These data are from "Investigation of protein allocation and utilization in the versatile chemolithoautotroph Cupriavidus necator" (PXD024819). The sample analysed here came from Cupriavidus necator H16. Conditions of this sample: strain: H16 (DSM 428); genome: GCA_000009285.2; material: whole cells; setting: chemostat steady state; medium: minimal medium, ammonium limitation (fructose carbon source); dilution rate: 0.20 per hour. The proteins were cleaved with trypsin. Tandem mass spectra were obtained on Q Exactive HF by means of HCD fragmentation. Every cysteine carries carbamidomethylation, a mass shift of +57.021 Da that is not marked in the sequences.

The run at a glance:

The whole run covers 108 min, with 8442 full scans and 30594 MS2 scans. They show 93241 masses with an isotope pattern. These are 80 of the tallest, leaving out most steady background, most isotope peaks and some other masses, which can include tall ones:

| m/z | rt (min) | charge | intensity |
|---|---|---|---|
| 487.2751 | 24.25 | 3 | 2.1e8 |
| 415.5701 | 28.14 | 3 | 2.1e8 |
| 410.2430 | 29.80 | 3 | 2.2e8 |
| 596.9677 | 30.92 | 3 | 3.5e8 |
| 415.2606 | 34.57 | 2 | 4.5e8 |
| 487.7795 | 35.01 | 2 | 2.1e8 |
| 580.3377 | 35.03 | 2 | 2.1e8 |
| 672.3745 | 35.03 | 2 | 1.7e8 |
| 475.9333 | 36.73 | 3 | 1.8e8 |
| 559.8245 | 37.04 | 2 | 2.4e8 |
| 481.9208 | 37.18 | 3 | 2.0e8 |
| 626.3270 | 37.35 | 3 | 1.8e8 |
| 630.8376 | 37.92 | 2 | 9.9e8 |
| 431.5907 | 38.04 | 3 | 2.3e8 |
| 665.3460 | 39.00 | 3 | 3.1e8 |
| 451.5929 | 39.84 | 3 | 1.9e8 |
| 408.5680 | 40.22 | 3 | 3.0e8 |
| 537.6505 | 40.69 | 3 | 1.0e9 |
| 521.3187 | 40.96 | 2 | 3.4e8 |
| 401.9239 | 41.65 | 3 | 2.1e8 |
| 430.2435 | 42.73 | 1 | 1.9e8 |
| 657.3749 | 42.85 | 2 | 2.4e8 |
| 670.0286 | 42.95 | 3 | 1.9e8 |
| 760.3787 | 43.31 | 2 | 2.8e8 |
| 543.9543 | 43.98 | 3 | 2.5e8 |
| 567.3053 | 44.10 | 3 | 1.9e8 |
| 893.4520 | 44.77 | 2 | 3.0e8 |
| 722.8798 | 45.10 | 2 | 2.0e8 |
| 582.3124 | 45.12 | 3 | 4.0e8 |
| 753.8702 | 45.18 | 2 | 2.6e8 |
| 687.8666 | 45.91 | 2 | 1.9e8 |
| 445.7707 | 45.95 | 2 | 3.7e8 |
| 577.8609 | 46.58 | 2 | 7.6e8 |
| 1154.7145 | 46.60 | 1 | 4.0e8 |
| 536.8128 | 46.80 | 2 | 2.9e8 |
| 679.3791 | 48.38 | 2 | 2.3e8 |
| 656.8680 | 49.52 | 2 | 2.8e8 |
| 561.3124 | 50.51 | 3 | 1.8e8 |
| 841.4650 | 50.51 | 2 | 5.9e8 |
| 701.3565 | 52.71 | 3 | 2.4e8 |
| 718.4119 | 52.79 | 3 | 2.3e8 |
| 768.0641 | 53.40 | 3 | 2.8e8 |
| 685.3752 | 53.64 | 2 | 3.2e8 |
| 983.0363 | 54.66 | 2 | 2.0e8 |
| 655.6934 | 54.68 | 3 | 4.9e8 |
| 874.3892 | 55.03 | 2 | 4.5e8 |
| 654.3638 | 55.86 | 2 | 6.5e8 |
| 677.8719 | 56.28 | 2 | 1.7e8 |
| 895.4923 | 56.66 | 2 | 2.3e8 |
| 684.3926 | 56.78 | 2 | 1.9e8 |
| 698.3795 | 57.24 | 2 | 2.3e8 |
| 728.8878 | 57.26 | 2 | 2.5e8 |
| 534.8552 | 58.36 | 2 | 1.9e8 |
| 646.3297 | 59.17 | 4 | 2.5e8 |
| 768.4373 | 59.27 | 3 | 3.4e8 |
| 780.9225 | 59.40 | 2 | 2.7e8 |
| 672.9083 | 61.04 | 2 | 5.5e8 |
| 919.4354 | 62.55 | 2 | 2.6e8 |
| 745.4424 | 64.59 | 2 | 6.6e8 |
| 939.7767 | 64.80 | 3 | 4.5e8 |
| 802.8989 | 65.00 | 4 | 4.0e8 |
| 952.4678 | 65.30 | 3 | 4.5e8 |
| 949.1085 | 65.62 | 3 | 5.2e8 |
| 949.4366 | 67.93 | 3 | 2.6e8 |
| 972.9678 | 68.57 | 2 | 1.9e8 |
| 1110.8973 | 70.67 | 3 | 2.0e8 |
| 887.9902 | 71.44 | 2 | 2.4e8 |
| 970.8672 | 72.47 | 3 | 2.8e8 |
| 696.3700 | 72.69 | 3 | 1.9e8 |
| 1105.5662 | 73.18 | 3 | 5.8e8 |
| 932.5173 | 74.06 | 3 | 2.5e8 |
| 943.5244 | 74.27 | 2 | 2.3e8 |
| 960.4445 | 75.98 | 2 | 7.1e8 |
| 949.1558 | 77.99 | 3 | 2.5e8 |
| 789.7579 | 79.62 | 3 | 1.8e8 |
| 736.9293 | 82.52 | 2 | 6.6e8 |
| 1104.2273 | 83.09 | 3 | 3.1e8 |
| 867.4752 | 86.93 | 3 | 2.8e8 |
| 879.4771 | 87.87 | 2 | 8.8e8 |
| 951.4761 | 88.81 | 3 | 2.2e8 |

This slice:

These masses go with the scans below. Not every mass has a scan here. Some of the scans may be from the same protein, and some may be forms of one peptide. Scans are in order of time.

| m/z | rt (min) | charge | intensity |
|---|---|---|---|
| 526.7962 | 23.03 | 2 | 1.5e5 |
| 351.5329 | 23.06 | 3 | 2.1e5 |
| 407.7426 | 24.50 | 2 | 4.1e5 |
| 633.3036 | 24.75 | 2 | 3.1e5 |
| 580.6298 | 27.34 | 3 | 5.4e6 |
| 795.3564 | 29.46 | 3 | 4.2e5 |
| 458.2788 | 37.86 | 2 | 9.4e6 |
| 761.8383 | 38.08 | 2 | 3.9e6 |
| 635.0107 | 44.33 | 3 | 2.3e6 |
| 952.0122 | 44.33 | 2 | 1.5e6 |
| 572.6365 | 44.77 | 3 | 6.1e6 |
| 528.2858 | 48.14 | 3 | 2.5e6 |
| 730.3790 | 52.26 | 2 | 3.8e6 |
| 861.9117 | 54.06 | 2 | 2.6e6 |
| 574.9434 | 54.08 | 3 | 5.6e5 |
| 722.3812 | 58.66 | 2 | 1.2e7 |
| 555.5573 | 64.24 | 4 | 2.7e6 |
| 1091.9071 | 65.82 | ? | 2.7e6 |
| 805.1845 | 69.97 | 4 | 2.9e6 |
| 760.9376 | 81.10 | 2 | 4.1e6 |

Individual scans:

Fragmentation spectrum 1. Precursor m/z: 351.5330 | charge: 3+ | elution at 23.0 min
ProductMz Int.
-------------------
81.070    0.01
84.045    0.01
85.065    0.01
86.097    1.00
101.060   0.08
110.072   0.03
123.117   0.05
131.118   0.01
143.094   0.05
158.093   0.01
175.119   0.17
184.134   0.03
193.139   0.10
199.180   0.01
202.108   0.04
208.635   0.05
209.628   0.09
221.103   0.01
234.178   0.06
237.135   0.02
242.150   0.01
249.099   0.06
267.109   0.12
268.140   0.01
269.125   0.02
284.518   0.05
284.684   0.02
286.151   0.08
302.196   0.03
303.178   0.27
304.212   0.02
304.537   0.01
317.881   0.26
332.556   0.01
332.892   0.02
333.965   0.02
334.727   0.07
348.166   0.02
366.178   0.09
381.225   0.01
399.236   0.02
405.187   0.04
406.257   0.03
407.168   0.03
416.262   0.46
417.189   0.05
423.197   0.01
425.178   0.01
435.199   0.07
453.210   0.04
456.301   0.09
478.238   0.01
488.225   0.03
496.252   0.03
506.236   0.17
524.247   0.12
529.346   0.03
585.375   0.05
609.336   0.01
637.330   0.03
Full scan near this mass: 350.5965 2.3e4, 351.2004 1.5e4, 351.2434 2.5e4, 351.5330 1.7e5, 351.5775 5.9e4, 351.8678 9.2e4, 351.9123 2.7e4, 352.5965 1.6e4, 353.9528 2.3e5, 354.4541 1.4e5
Assigned peaks: y1 +R at 175.119, y2 +Q at 303.178, y3 +L at 416.262, y3^2 at 208.635, y4 +I at 529.346, b2 +EH at 267.109, b3 +V at 366.178, b4 +S at 453.210, b5 +A at 524.247, b6 +I at 637.330, y1-NH3 at 158.093, y2-NH3 at 286.151, y3-NH3 at 399.236, b2-H2O at 249.099, b3-H2O at 348.166, b4-H2O at 435.199, b5-H2O at 506.236, a5 at 496.252, a6 at 609.336, internal-HV at 237.135, internal-LQ at 242.150, imm(E-H2O) at 84.045, imm(L/I) at 86.097, imm(H) at 110.072
Best match: EHVSAILQR, 99%

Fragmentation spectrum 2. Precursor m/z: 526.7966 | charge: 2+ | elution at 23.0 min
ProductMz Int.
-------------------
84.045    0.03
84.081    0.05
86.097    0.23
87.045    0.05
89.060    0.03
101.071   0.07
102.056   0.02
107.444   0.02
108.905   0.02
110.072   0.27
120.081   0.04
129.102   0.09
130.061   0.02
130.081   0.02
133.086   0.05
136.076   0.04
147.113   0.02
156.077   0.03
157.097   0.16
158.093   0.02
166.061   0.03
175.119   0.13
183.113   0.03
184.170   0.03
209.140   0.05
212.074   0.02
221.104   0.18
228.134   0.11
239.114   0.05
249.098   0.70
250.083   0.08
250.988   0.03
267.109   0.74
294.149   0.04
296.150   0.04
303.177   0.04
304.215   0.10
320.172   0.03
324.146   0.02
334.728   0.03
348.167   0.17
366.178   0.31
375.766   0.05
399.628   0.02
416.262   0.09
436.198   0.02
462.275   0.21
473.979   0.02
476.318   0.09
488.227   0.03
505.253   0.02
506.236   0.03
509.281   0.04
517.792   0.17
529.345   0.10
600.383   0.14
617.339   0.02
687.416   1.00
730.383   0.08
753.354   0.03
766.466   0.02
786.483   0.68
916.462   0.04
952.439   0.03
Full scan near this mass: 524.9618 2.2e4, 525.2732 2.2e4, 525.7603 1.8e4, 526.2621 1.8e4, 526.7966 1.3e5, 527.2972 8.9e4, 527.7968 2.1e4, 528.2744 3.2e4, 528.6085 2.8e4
The same neutral mass as scan 1, at another charge and at about the same time. Recurring here: that scan's b2, b3, y1, y2, y3 and y4.
Assigned peaks: y1 +R at 175.119, y2 +Q at 303.177, y3 +L at 416.262, y4 +I at 529.345, y5 +A at 600.383, y6 +S at 687.416, y7 +V at 786.483, y8^2 +H at 462.275, b2 +EH at 267.109, b3 +V at 366.178, y1-NH3 at 158.093, b2-H2O at 249.098, b3-H2O at 348.167, b5-H2O at 506.236, a1 at 102.056, a2 at 239.114, p-H2O^2 at 517.792, imm(E-H2O) at 84.045, imm(L/I) at 86.097, imm(Q) at 101.071, imm(H) at 110.072
Best match: EHVSAILQR, 99%

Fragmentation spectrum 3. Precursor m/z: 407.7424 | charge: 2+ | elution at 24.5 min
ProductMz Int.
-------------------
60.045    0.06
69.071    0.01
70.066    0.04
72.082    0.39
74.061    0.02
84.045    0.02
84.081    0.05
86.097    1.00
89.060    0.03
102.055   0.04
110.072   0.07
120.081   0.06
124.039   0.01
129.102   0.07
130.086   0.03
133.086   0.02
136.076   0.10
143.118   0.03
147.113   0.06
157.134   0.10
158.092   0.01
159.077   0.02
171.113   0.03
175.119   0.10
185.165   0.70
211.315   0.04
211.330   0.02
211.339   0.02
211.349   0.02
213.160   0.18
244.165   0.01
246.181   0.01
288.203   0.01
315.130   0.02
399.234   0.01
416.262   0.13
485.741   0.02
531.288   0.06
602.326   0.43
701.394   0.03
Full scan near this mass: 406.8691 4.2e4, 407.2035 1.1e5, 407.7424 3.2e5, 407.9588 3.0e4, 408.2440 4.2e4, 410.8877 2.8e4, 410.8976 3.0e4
Assigned peaks: y1 +R at 175.119, y2 +I at 288.203, y3 +Q at 416.262, y4 +D at 531.288, y5 +A at 602.326, y6 +V at 701.394, b2 +LV at 213.160, y1-NH3 at 158.092, a2 at 185.165, p-NH3^2 at 399.234, internal-VA-CO at 143.118, internal-VA at 171.113, internal-ADQ at 315.130, imm(V) at 72.082, imm(Q-NH3) at 84.045, imm(L/I) at 86.097
Best match: LVADQIR, 50% / LVADQLR, 50%

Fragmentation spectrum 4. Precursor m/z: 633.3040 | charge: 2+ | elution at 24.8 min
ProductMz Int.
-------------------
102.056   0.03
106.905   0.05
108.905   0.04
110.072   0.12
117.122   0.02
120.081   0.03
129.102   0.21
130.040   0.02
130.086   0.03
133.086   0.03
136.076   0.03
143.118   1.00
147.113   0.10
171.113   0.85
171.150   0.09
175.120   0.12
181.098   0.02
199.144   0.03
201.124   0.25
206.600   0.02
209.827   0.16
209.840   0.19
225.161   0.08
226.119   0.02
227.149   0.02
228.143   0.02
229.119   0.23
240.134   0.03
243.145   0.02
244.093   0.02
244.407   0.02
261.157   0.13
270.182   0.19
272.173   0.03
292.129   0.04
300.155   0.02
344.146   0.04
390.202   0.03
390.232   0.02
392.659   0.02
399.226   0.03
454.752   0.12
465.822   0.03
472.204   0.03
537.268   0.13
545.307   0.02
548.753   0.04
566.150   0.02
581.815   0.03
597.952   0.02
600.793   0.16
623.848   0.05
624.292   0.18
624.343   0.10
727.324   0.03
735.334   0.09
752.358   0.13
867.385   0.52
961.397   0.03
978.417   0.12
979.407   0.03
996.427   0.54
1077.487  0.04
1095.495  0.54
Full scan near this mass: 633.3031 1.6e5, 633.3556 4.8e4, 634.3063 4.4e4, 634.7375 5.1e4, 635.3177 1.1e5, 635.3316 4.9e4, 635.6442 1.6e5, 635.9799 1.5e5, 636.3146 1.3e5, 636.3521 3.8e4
Assigned peaks: y1 +K at 147.113, y2 +N at 261.157, y3 +E at 390.202, y4 +F at 537.268, y6 +QS at 752.358, y7 +D at 867.385, y8 +E at 996.427, y9 +V at 1095.495, b2 +AV at 171.113, b3 +V at 270.182, b4 +E at 399.226, y1-H2O at 129.102, y1-NH3 at 130.086, y2-H2O at 243.145, y6-NH3 at 735.334, y8-H2O at 978.417, y8-NH3 at 979.407, y9-H2O at 1077.487, a2 at 143.118, internal-VV-CO at 171.150, internal-VV at 199.144, internal-VE-CO at 201.124, internal-VE at 229.119, internal-DQ at 244.093, internal-VED at 344.146, internal-VEDQ at 472.204, imm(E) at 102.056, imm(F) at 120.081
Best match: AVVEDQSFENK, 99%

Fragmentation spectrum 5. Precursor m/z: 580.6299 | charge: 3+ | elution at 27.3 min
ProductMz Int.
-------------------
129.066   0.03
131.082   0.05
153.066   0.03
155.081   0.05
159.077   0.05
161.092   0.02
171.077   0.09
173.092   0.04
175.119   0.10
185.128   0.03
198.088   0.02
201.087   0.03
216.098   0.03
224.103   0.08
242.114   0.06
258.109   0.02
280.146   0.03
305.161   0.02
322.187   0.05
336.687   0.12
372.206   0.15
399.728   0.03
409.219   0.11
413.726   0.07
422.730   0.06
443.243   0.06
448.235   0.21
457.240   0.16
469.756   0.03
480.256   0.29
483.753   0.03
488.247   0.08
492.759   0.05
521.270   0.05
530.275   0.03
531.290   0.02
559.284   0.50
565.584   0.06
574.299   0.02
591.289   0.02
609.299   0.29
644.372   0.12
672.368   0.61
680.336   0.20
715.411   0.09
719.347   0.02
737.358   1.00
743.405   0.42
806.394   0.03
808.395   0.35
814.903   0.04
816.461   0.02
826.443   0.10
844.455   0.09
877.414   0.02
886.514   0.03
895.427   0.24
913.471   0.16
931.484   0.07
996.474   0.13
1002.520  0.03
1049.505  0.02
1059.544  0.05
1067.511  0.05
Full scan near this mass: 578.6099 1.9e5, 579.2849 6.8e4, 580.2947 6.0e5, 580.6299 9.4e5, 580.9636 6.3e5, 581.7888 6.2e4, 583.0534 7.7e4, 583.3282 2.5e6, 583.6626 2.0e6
Assigned peaks: y1 +R at 175.119, y2 +F at 322.187, y3 +S at 409.219, y4 +A at 480.256, y5 +E at 609.299, y6 +A at 680.336, y7 +G at 737.358, y8 +A at 808.395, y9 +S at 895.427, y10 +T at 996.474, y11 +A at 1067.511, b4 at 488.247, b5 +A at 559.284, b5^2 at 280.146, b6 +I at 672.368, b6^2 at 336.687, b7 +A at 743.405, b7^2 at 372.206, b8 +T at 844.455, b8^2 at 422.730, b9 +S at 931.484, b10 +A at 1002.520, b11 +G at 1059.544, b11^2 at 530.275, y2-NH3 at 305.161, y5-H2O at 591.289, y7-H2O at 719.347, y9-H2O at 877.414, y11-H2O at 1049.505, b8-H2O at 826.443, b8-H2O^2 at 413.726, b9-H2O at 913.471, b9-H2O^2 at 457.240, b10-H2O^2 at 492.759, b11-H2O^2 at 521.270, a5 at 531.290, a6 at 644.372, a7 at 715.411, a8 at 816.461, internal-AG at 129.066, internal-SA-CO at 131.082, internal-AT-H2O at 155.081, internal-SA at 159.077, internal-AT at 173.092, internal-AI at 185.128, internal-SAG-H2O at 198.088, internal-EA at 201.087, internal-SAG at 216.098, internal-GAE at 258.109
Best match: RTTEAIATSAGAEASFR isolated at M+1, 99%

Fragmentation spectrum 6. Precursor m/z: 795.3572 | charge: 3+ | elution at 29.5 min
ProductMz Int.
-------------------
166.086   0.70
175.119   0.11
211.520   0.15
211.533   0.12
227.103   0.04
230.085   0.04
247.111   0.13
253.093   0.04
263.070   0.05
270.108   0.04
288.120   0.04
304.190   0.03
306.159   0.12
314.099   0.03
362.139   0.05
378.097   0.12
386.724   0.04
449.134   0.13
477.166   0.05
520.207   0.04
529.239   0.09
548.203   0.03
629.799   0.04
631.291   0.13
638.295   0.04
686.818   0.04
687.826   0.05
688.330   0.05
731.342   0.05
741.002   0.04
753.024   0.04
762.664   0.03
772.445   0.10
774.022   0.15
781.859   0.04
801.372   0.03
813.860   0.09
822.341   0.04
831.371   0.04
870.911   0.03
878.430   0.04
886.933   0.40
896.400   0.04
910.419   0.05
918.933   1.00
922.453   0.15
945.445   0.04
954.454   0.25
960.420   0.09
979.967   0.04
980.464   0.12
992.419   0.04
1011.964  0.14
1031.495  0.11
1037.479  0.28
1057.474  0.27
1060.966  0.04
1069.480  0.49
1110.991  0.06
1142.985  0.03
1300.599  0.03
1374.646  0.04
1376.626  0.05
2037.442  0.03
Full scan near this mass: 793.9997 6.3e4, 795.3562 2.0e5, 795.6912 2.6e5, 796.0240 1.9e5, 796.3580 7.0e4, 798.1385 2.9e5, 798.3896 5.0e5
Assigned peaks: y1 +R at 175.119, y6 at 772.445, y6^2 at 386.724, y13^2 at 813.860, y15^2 +PL at 918.933, y16^2 +A at 954.454, y17^2 +D at 1011.964, y18^2 +D at 1069.480, b2 +VM(ox) at 247.111, b3 +D at 362.139, b4 +D at 477.166, b5 +A at 548.203, y15-CH4SO^2 at 886.933, y15-NH3^2 at 910.419, y16-CH4SO^2 at 922.453, y16-H2O^2 at 945.445, y17-CH4SO^2 at 979.967, y18-CH4SO^2 at 1037.479, y18-NH3^2 at 1060.966, a5 at 520.207, p-CH4SO^3 at 774.022, internal-M(ox)DD at 378.097, internal-M(ox)DDA at 449.134
Best match: VM(ox)DDAPLTCTM(ox)ETDVNEVRR, 90%

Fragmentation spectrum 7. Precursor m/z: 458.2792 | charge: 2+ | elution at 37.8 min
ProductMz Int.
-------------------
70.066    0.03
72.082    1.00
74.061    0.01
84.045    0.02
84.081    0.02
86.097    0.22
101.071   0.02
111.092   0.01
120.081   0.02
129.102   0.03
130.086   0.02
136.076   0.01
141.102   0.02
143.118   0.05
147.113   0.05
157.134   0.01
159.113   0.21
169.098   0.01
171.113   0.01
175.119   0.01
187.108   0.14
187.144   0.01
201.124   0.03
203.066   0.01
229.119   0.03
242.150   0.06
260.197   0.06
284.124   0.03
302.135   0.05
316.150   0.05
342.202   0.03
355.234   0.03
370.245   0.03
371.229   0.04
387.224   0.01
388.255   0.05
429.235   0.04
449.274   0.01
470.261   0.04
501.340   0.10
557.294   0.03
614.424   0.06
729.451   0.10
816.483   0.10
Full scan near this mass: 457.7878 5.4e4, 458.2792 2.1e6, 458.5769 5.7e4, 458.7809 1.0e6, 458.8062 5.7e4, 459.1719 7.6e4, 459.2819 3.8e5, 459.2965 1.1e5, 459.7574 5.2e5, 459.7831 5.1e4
Assigned peaks: y1 +K at 147.113, y2 +I at 260.197, y3 +Q at 388.255, y4 +L at 501.340, y5 +I at 614.424, y6 +D at 729.451, y7 +S at 816.483, b2 +VS at 187.108, b3 +D at 302.135, y1-H2O at 129.102, y1-NH3 at 130.086, y3-H2O at 370.245, y3-NH3 at 371.229, b2-H2O at 169.098, b3-H2O at 284.124, a2 at 159.113, p-H2O^2 at 449.274, internal-DI-CO at 201.124, internal-SD at 203.066, internal-DI at 229.119, internal-LQ at 242.150, internal-SDI at 316.150, internal-DIL at 342.202, internal-ILQ at 355.234, internal-SDIL at 429.235, internal-DILQ at 470.261, imm(V) at 72.082, imm(Q-NH3) at 84.045, imm(K-NH3) at 84.081, imm(L/I) at 86.097, imm(Q) at 101.071
Best match: VSDILQIK, 99%

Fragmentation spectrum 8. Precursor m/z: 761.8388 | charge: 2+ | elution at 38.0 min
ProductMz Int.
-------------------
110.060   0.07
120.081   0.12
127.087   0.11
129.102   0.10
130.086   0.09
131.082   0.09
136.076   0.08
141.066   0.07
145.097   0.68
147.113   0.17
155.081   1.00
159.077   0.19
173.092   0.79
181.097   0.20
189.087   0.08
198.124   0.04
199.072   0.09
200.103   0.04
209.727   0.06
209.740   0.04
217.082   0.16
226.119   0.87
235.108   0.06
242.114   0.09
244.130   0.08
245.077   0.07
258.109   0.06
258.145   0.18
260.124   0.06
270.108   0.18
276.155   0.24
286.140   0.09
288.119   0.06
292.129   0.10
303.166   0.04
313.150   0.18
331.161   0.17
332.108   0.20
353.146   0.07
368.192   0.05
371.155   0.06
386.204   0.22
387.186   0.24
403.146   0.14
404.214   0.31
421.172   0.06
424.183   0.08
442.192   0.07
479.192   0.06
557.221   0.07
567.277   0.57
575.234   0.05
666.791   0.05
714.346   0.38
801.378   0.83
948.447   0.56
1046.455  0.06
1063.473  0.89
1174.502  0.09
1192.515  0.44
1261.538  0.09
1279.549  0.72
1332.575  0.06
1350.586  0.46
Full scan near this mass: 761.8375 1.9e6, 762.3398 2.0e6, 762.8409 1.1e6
Assigned peaks: y1 +K at 147.113, y2 +E at 276.155, y3 +Q at 404.214, y4 +Y at 567.277, y5 +F at 714.346, y6 +S at 801.378, y7 +F at 948.447, y8 +D at 1063.473, y9 +E at 1192.515, y10 +S at 1279.549, y11 +A at 1350.586, b2 +AT at 173.092, b3 +A at 244.130, b4 +S at 331.161, b6 +ED at 575.234, y1-H2O at 129.102, y1-NH3 at 130.086, y2-H2O at 258.145, y3-H2O at 386.204, y3-NH3 at 387.186, y8-NH3 at 1046.455, y9-H2O at 1174.502, y10-H2O at 1261.538, y11-H2O at 1332.575, y11-H2O^2 at 666.791, b2-H2O at 155.081, b3-H2O at 226.119, b4-H2O at 313.150, b5-H2O at 442.192, b6-H2O at 557.221, a2 at 145.097, a4 at 303.166, internal-AS-CO at 131.082, internal-AS-H2O at 141.066, internal-AS at 159.077, internal-SE-CO at 189.087, internal-SE-H2O at 199.072, internal-SE at 217.082, internal-FS at 235.108, internal-TAS-H2O at 242.114, internal-ED at 245.077, internal-QE at 258.109, internal-TAS at 260.124, internal-ASE-H2O at 270.108, internal-ASE at 288.119, internal-YQ at 292.129, internal-SED at 332.108, internal-ASED at 403.146, internal-YQE at 421.172, imm(F) at 120.081, imm(Y) at 136.076
Best match: ATASEDFSFYQEK, 99%

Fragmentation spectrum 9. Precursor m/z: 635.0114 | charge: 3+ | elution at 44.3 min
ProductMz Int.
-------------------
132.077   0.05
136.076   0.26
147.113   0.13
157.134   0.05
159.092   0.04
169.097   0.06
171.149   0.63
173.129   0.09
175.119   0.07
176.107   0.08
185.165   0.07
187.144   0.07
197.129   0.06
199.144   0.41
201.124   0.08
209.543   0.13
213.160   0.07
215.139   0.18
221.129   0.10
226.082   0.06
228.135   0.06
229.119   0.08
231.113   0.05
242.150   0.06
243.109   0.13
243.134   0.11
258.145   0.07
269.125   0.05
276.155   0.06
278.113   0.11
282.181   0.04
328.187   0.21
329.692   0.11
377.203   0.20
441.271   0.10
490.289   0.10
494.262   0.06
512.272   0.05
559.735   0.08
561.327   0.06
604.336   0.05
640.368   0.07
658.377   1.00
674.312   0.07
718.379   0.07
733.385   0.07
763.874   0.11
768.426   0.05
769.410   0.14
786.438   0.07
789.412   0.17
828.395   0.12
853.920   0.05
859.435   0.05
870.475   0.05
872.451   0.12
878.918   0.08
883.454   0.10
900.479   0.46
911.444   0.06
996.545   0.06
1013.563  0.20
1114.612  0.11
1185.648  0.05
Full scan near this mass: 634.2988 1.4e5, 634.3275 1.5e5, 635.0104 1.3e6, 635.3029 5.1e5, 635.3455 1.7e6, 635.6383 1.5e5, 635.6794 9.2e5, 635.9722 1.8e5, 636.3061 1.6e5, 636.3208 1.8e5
Assigned peaks: y1 +K at 147.113, y2 +E at 276.155, y3 +T at 377.203, y4 +L at 490.289, y5 +A at 561.327, y6 +P at 658.377, y6^2 at 329.692, y7 +Q at 786.438, y8 +N at 900.479, y9 +I at 1013.563, y10 +T at 1114.612, y11 +A at 1185.648, b2 +VV at 199.144, b3 +E at 328.187, b4 +L at 441.271, b5 +Y at 604.336, b6 +N at 718.379, b7 +A at 789.412, y2-H2O at 258.145, y6-H2O at 640.368, y7-H2O at 768.426, y7-NH3 at 769.410, y8-NH3 at 883.454, y9-NH3 at 996.545, b8-H2O at 872.451, a2 at 171.149, internal-PA at 169.097, internal-TI-CO at 187.144, internal-TI-H2O at 197.129, internal-VE-CO at 201.124, internal-TI at 215.139, internal-IN at 228.135, internal-VE at 229.119, internal-NQ at 243.109, internal-EL at 243.134, internal-YN at 278.113, internal-PAL at 282.181, internal-PALTE at 512.272, imm(Y) at 136.076
Best match: VVELYNATINQPALTEK, 99%

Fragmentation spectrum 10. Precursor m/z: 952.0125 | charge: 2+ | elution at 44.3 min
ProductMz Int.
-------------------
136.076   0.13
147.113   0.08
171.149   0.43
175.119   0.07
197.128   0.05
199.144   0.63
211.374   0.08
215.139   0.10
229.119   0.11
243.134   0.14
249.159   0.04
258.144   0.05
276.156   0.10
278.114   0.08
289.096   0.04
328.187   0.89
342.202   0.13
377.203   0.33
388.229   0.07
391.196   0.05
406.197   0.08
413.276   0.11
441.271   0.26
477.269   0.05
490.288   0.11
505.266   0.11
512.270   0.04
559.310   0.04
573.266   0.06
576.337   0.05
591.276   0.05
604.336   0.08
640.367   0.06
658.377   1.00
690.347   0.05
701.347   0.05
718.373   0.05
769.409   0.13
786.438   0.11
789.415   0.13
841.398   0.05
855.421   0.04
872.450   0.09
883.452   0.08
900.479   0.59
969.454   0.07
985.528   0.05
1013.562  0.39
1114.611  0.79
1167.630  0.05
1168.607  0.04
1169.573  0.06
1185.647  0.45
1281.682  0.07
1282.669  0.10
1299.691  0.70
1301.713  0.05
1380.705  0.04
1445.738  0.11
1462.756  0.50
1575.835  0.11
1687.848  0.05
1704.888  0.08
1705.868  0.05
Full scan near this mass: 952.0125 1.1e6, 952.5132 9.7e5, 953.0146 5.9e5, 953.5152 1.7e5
The same neutral mass as scan 9, at another charge and at about the same time. The peaks in common include scan 9's y3, y4, y6, y7, y8, y9, y10 and y11.
Assigned peaks: y1 +K at 147.113, y2 +E at 276.156, y3 +T at 377.203, y4 +L at 490.288, y6 +PA at 658.377, y7 +Q at 786.438, y8 +N at 900.479, y9 +I at 1013.562, y10 +T at 1114.611, y11 +A at 1185.647, y12 +N at 1299.691, y13 +Y at 1462.756, y14 +L at 1575.835, y15 +E at 1704.888, b2 +VV at 199.144, b3 +E at 328.187, b4 +L at 441.271, b5 +Y at 604.336, b6 +N at 718.373, b7 +A at 789.415, y2-H2O at 258.144, y6-H2O at 640.367, y7-NH3 at 769.409, y8-NH3 at 883.452, y11-H2O at 1167.630, y12-H2O at 1281.682, y12-NH3 at 1282.669, y13-NH3 at 1445.738, y15-NH3 at 1687.848, b6-NH3 at 701.347, b8-H2O at 872.450, b9-H2O at 985.528, a2 at 171.149, a4 at 413.276, a5 at 576.337, internal-TI-H2O at 197.128, internal-TI at 215.139, internal-VE at 229.119, internal-EL at 243.134, internal-YN at 278.114, internal-VEL at 342.202, internal-LYN at 391.196, internal-ELY at 406.197, internal-VELY at 505.266, internal-PALTE at 512.270, imm(Y) at 136.076
Best match: VVELYNATINQPALTEK, 99%

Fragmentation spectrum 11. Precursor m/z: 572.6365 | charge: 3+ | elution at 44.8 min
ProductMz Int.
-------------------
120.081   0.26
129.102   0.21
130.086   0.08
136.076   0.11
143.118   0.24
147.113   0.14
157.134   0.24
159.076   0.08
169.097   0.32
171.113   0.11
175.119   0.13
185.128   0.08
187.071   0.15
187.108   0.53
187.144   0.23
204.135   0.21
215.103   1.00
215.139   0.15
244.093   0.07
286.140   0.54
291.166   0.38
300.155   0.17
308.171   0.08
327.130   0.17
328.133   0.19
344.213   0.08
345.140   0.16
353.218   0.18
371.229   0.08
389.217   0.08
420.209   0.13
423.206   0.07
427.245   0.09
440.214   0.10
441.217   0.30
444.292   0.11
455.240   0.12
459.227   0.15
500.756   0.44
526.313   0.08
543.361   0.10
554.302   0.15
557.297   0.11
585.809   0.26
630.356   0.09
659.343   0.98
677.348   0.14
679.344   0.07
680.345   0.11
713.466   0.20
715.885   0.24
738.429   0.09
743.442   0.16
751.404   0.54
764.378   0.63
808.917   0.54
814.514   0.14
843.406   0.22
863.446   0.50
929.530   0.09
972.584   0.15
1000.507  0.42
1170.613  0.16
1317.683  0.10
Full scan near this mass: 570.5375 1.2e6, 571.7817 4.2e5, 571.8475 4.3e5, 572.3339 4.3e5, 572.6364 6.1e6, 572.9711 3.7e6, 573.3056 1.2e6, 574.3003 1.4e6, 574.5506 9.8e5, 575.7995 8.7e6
Assigned peaks: y1 +K at 147.113, y2 +G at 204.135, y3 +S at 291.166, y4 +E at 420.209, y7 +SGI at 677.348, y8 +S at 764.378, y9 +V at 863.446, y10 +H at 1000.507, y10^2 at 500.756, y11^2 +L at 557.297, y12 +G at 1170.613, y12^2 at 585.809, y13 +F at 1317.683, y13^2 at 659.343, y14^2 +I at 715.885, y15^2 +A at 751.404, y16^2 +D at 808.917, b2 +VD at 215.103, b3 +A at 286.140, y1-H2O at 129.102, y1-NH3 at 130.086, a2 at 187.108, internal-GL-CO at 143.118, internal-AI-CO at 157.134, internal-DA-CO at 159.076, internal-GL at 171.113, internal-AI at 185.128, internal-DA at 187.071, internal-DAI at 300.155, internal-GLH at 308.171, internal-AIFG at 389.217, internal-FGLH at 455.240, imm(F) at 120.081
Best match: VDAIFGLHVSSGIESGK, 99%

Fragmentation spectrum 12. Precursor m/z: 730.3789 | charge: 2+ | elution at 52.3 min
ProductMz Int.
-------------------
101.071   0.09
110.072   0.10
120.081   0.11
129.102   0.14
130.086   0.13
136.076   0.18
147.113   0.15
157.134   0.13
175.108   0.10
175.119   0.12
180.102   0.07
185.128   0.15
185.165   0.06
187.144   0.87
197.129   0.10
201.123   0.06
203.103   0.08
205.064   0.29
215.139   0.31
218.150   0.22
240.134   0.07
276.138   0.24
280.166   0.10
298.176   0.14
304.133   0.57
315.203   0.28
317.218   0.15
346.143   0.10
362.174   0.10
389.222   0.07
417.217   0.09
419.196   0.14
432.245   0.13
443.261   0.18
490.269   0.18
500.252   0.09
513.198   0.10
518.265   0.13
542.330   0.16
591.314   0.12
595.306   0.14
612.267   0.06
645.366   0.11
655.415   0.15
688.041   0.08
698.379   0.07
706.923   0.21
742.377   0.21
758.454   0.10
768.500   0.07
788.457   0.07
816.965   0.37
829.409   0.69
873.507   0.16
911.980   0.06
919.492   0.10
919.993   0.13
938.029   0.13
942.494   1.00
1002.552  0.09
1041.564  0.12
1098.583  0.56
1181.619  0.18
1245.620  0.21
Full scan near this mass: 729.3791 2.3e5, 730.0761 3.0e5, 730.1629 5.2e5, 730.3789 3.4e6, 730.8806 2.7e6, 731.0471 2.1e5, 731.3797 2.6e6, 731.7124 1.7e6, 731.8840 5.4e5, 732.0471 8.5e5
Assigned peaks: y1 +K at 147.113, y2 +A at 218.150, y3 +V at 317.218, y4 +D at 432.245, y5 +Y at 595.306, y6 +F at 742.377, y7 +S at 829.409, y8 +I at 942.494, y9 +V at 1041.564, y10 +G at 1098.583, y11 +M(ox) at 1245.620, b2 +TL at 215.139, b3 +M(ox) at 362.174, b4 +G at 419.196, b5 +V at 518.265, y1-H2O at 129.102, y1-NH3 at 130.086, y2-NH3 at 201.123, y11-CH4SO at 1181.619, b2-H2O at 197.129, b3-CH4SO at 298.176, b5-H2O at 500.252, a2 at 187.144, a5 at 490.269, p-CH4SO^2 at 698.379, internal-M(ox)G at 205.064, internal-M(ox)GV at 304.133, internal-LM(ox)GV at 417.217, internal-SFYD at 513.198, imm(F) at 120.081, imm(Y) at 136.076
Best match: TLM(ox)GVISFYDVAK, 99%
Looks chimeric with: TTPSIIAYM(ox)EDGEILVGAPAK, 3+, precursor 731.38. Ions: b2 at 203.103, y3 at 315.203, y5 at 443.261, y6 at 542.330, y7 at 655.415, y8 at 768.500

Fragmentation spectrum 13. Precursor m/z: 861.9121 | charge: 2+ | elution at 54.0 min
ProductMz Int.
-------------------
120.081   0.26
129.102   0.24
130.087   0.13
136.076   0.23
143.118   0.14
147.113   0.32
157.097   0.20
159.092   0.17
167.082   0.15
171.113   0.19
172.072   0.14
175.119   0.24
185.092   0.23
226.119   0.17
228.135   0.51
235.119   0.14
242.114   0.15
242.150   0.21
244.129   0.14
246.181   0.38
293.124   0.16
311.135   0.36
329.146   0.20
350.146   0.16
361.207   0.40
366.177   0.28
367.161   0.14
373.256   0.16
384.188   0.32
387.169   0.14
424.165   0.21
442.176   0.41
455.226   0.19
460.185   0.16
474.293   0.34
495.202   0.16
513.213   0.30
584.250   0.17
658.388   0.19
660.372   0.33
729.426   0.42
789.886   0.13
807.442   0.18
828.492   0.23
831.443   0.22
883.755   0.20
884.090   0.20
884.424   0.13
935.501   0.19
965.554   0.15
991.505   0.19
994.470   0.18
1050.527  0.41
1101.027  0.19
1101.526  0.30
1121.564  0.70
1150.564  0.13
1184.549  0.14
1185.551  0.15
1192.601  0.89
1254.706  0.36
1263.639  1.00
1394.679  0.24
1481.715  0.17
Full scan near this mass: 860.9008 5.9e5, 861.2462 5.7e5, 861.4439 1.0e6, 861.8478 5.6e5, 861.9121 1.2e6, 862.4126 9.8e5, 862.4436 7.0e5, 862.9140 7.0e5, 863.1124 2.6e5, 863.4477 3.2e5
Assigned peaks: y1 +K at 147.113, y2 +V at 246.181, y3 +D at 361.207, y4 +I at 474.293, y5 +W at 660.372, y6 +F at 807.442, y7 +Q at 935.501, y8 +D at 1050.527, y9 +A at 1121.564, y10 +A at 1192.601, y11 +A at 1263.639, y12 +M at 1394.679, y13 +S at 1481.715, y14^2 +P at 789.886, b3 +SGP at 242.114, b4 +S at 329.146, b5 +M at 460.185, y1-H2O at 129.102, y1-NH3 at 130.087, b4-H2O at 311.135, b5-H2O at 442.176, b6-H2O at 513.213, b7-H2O at 584.250, internal-PS-CO at 157.097, internal-PS-H2O at 167.082, internal-PS at 185.092, internal-PSMA at 387.169, imm(F) at 120.081, imm(W) at 159.092
Best match: SGPSMAAADQFWIDVK, 99%

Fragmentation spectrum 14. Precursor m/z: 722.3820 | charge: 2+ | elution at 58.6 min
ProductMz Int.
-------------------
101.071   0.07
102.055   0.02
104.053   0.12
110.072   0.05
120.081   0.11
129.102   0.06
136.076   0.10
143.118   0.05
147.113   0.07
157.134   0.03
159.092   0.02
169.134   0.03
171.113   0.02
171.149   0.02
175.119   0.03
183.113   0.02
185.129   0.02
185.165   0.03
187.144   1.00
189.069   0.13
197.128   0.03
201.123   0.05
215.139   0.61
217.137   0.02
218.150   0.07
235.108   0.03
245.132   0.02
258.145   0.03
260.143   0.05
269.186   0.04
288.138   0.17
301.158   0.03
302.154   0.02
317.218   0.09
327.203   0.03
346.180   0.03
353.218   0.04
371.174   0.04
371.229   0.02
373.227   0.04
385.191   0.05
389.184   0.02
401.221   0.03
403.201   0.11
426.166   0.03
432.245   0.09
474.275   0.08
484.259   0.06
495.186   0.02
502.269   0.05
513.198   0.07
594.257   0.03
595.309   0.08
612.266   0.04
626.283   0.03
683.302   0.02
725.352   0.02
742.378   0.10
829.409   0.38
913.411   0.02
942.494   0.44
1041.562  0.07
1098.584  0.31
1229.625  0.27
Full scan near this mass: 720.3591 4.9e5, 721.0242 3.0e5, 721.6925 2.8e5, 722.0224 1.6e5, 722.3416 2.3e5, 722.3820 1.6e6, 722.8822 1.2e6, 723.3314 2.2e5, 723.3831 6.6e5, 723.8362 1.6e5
Compared with scan 12, this peptide measures about 15.99 Da lighter. Shared peaks include scan 12's y3, y4, y5, y6, y7, y8, y9 and y10. Moved by the same mass: that scan's b3 to 346.180, b4 to 403.201, b5 to 502.269, y11 to 1229.625.
Assigned peaks: y1 +K at 147.113, y2 +A at 218.150, y3 +V at 317.218, y4 +D at 432.245, y5 +Y at 595.309, y6 +F at 742.378, y7 +S at 829.409, y8 +I at 942.494, y9 +V at 1041.562, y10 +G at 1098.584, y11 +M at 1229.625, b2 +TL at 215.139, b3 +M at 346.180, b4 +G at 403.201, b5 +V at 502.269, y1-H2O at 129.102, y2-NH3 at 201.123, y6-NH3 at 725.352, b2-H2O at 197.128, b4-H2O at 385.191, b5-H2O at 484.259, a2 at 187.144, a5 at 474.275, internal-VA-CO at 143.118, internal-VA at 171.113, internal-MG at 189.069, internal-LM-CO at 217.137, internal-SF at 235.108, internal-LM at 245.132, internal-MGV at 288.138, internal-LMG at 302.154, internal-LMGV at 401.221, internal-FYD at 426.166, internal-SFYD at 513.198, imm(M) at 104.053, imm(F) at 120.081, imm(Y) at 136.076
Best match: TLMGVISFYDVAK, 99%

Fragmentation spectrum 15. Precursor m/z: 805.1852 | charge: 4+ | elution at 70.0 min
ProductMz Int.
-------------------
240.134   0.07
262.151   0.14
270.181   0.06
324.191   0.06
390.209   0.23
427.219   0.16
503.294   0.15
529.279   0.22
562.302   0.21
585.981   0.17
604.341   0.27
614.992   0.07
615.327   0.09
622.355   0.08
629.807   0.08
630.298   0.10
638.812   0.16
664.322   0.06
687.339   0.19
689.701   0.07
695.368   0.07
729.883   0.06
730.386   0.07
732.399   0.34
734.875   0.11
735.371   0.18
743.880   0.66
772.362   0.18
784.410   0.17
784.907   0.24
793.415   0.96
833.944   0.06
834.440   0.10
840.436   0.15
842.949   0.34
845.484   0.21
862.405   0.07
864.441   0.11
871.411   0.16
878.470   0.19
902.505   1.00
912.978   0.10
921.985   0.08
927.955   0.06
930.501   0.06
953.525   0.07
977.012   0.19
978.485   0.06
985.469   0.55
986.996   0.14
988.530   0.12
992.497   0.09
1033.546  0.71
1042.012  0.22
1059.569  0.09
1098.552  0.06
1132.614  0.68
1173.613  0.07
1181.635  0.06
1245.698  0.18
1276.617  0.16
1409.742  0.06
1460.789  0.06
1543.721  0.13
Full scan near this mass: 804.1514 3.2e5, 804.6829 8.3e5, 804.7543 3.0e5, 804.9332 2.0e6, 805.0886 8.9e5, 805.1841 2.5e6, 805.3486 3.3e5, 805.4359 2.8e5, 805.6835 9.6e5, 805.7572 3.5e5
Assigned peaks: y2 +SR at 262.151, y3 +Q at 390.209, y4 +I at 503.294, y5 +T at 604.341, y6 +Q at 732.399, y7 +L at 845.484, y8 +G at 902.505, y9 +M at 1033.546, y10 +V at 1132.614, y11 +I at 1245.698, y13 +SQ at 1460.789, b12 at 1276.617, b12^2 at 638.812, b13^2 +P at 687.339, b14^2 +I at 743.880, b15^2 +V at 793.415, b15^3 at 529.279, b16^2 +V at 842.949, b16^3 at 562.302, b17^2 +A at 878.470, b17^3 at 585.981, b18^2 +S at 921.985, b18^3 at 614.992, b20^3 +QI at 695.368, b12-H2O^2 at 629.807, b12-NH3^2 at 630.298, b14-H2O^2 at 734.875, b14-NH3^2 at 735.371, b15-H2O^2 at 784.410, b15-NH3^2 at 784.907, b16-H2O^2 at 833.944, b16-NH3^2 at 834.440, b18-H2O^2 at 912.978, b19-H2O^2 at 977.012, internal-VVA at 270.181, b18^3+i at 615.327
Best match: QTHGARPWGGIDPIVVASQIVMGLQTIQSR isolated at M+2, 99%

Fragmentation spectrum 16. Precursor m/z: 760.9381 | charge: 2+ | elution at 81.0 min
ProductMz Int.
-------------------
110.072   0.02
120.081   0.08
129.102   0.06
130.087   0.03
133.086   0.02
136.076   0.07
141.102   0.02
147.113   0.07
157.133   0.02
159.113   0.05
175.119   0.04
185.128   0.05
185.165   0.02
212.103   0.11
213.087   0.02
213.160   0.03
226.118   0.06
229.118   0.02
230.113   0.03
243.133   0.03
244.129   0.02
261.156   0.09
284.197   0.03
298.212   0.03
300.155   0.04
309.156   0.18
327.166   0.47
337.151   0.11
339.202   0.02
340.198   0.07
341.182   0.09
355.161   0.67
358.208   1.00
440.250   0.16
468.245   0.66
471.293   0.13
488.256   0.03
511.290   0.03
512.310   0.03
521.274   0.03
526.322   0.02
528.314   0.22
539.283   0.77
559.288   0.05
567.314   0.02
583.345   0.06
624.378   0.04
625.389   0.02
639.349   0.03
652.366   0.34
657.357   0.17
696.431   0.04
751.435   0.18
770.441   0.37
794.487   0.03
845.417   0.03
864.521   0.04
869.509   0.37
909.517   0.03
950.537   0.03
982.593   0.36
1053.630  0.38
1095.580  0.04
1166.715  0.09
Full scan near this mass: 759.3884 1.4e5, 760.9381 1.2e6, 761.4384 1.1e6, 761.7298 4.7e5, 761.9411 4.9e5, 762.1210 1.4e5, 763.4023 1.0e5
Assigned peaks: y1 +K at 147.113, y2 +N at 261.156, y3 +P at 358.208, y4 +L at 471.293, y5 +G at 528.314, y6 +E at 657.357, y7 +L at 770.441, y8 +V at 869.509, y9 +L at 982.593, y10 +A at 1053.630, y11 +L at 1166.715, b4 at 355.161, b5 +L at 468.245, b6 +A at 539.283, b7 +L at 652.366, b8 +V at 751.435, b9 +L at 864.521, y1-H2O at 129.102, y1-NH3 at 130.087, y2-NH3 at 244.129, y3-H2O at 340.198, y3-NH3 at 341.182, y5-NH3 at 511.290, y6-H2O at 639.349, b4-H2O at 337.151, b6-H2O at 521.274, a4 at 327.166, a5 at 440.250, internal-LA-CO at 157.133, internal-LA at 185.128, internal-VL-CO at 185.165, internal-PN at 212.103, internal-VL at 213.160, internal-LE at 243.133, internal-VLA at 284.197, internal-LAL at 298.212, internal-LEG at 300.155
Best match: (pyro)-QGSVLALVLEGLPNK, 99%

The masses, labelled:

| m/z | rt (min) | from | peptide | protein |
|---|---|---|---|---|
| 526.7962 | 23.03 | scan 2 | EHVSAILQR | Response regulator transcription factor (Q0K7A3) |
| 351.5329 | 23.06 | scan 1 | EHVSAILQR | Response regulator transcription factor (Q0K7A3) |
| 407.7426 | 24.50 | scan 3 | LVADQIR (I or L uncertain) | abgB |
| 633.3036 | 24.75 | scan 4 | AVVEDQSFENK | CBS domain-containing protein (Q0KC17) |
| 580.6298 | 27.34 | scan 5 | RTTEAIATSAGAEASFR isolated at M+1 | abgB |
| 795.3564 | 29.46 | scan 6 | VM(ox)DDAPLTCTM(ox)ETDVNEVRR | CBS domain-containing protein (Q0KC17) |
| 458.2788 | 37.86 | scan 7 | VSDILQIK | CBS domain-containing protein (Q0KC17) |
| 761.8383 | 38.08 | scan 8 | ATASEDFSFYQEK | abgB |
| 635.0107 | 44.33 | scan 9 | VVELYNATINQPALTEK | abgB |
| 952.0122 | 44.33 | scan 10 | VVELYNATINQPALTEK | abgB |
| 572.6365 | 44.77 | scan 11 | VDAIFGLHVSSGIESGK | abgB |
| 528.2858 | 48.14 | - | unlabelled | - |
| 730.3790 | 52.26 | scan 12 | TLM(ox)GVISFYDVAK | CBS domain-containing protein (Q0KC17) |
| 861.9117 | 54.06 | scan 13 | SGPSMAAADQFWIDVK | abgB |
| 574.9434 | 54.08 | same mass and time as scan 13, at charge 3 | SGPSMAAADQFWIDVK | abgB |
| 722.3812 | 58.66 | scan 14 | TLMGVISFYDVAK | CBS domain-containing protein (Q0KC17) |
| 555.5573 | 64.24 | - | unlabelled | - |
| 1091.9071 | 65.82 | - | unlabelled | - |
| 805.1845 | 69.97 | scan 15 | QTHGARPWGGIDPIVVASQIVMGLQTIQSR isolated at M+2 | abgB |
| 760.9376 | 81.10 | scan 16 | (pyro)-QGSVLALVLEGLPNK | Response regulator transcription factor (Q0K7A3) |

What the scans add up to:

- Scans 1, 2 and 16: 2 peptides of Response regulator transcription factor (H16_A3043, Q0K7A3). These scans cover residues 162-176 and 191-199 of its 219 residues.
- Scans 3, 5, 8, 9, 10, 11, 13 and 15: 7 peptides of Amidohydrolase (abgB, Q0KBN3). These scans cover residues 78-84, 215-231, 236-251, 254-283, 335-368 and 388-400 of its 455 residues.
- Scans 4, 6, 7, 12 and 14: 4 peptides of CBS domain-containing protein (H16_A1314, Q0KC17). These scans cover residues 3-10, 74-93 and 110-133 of its 148 residues.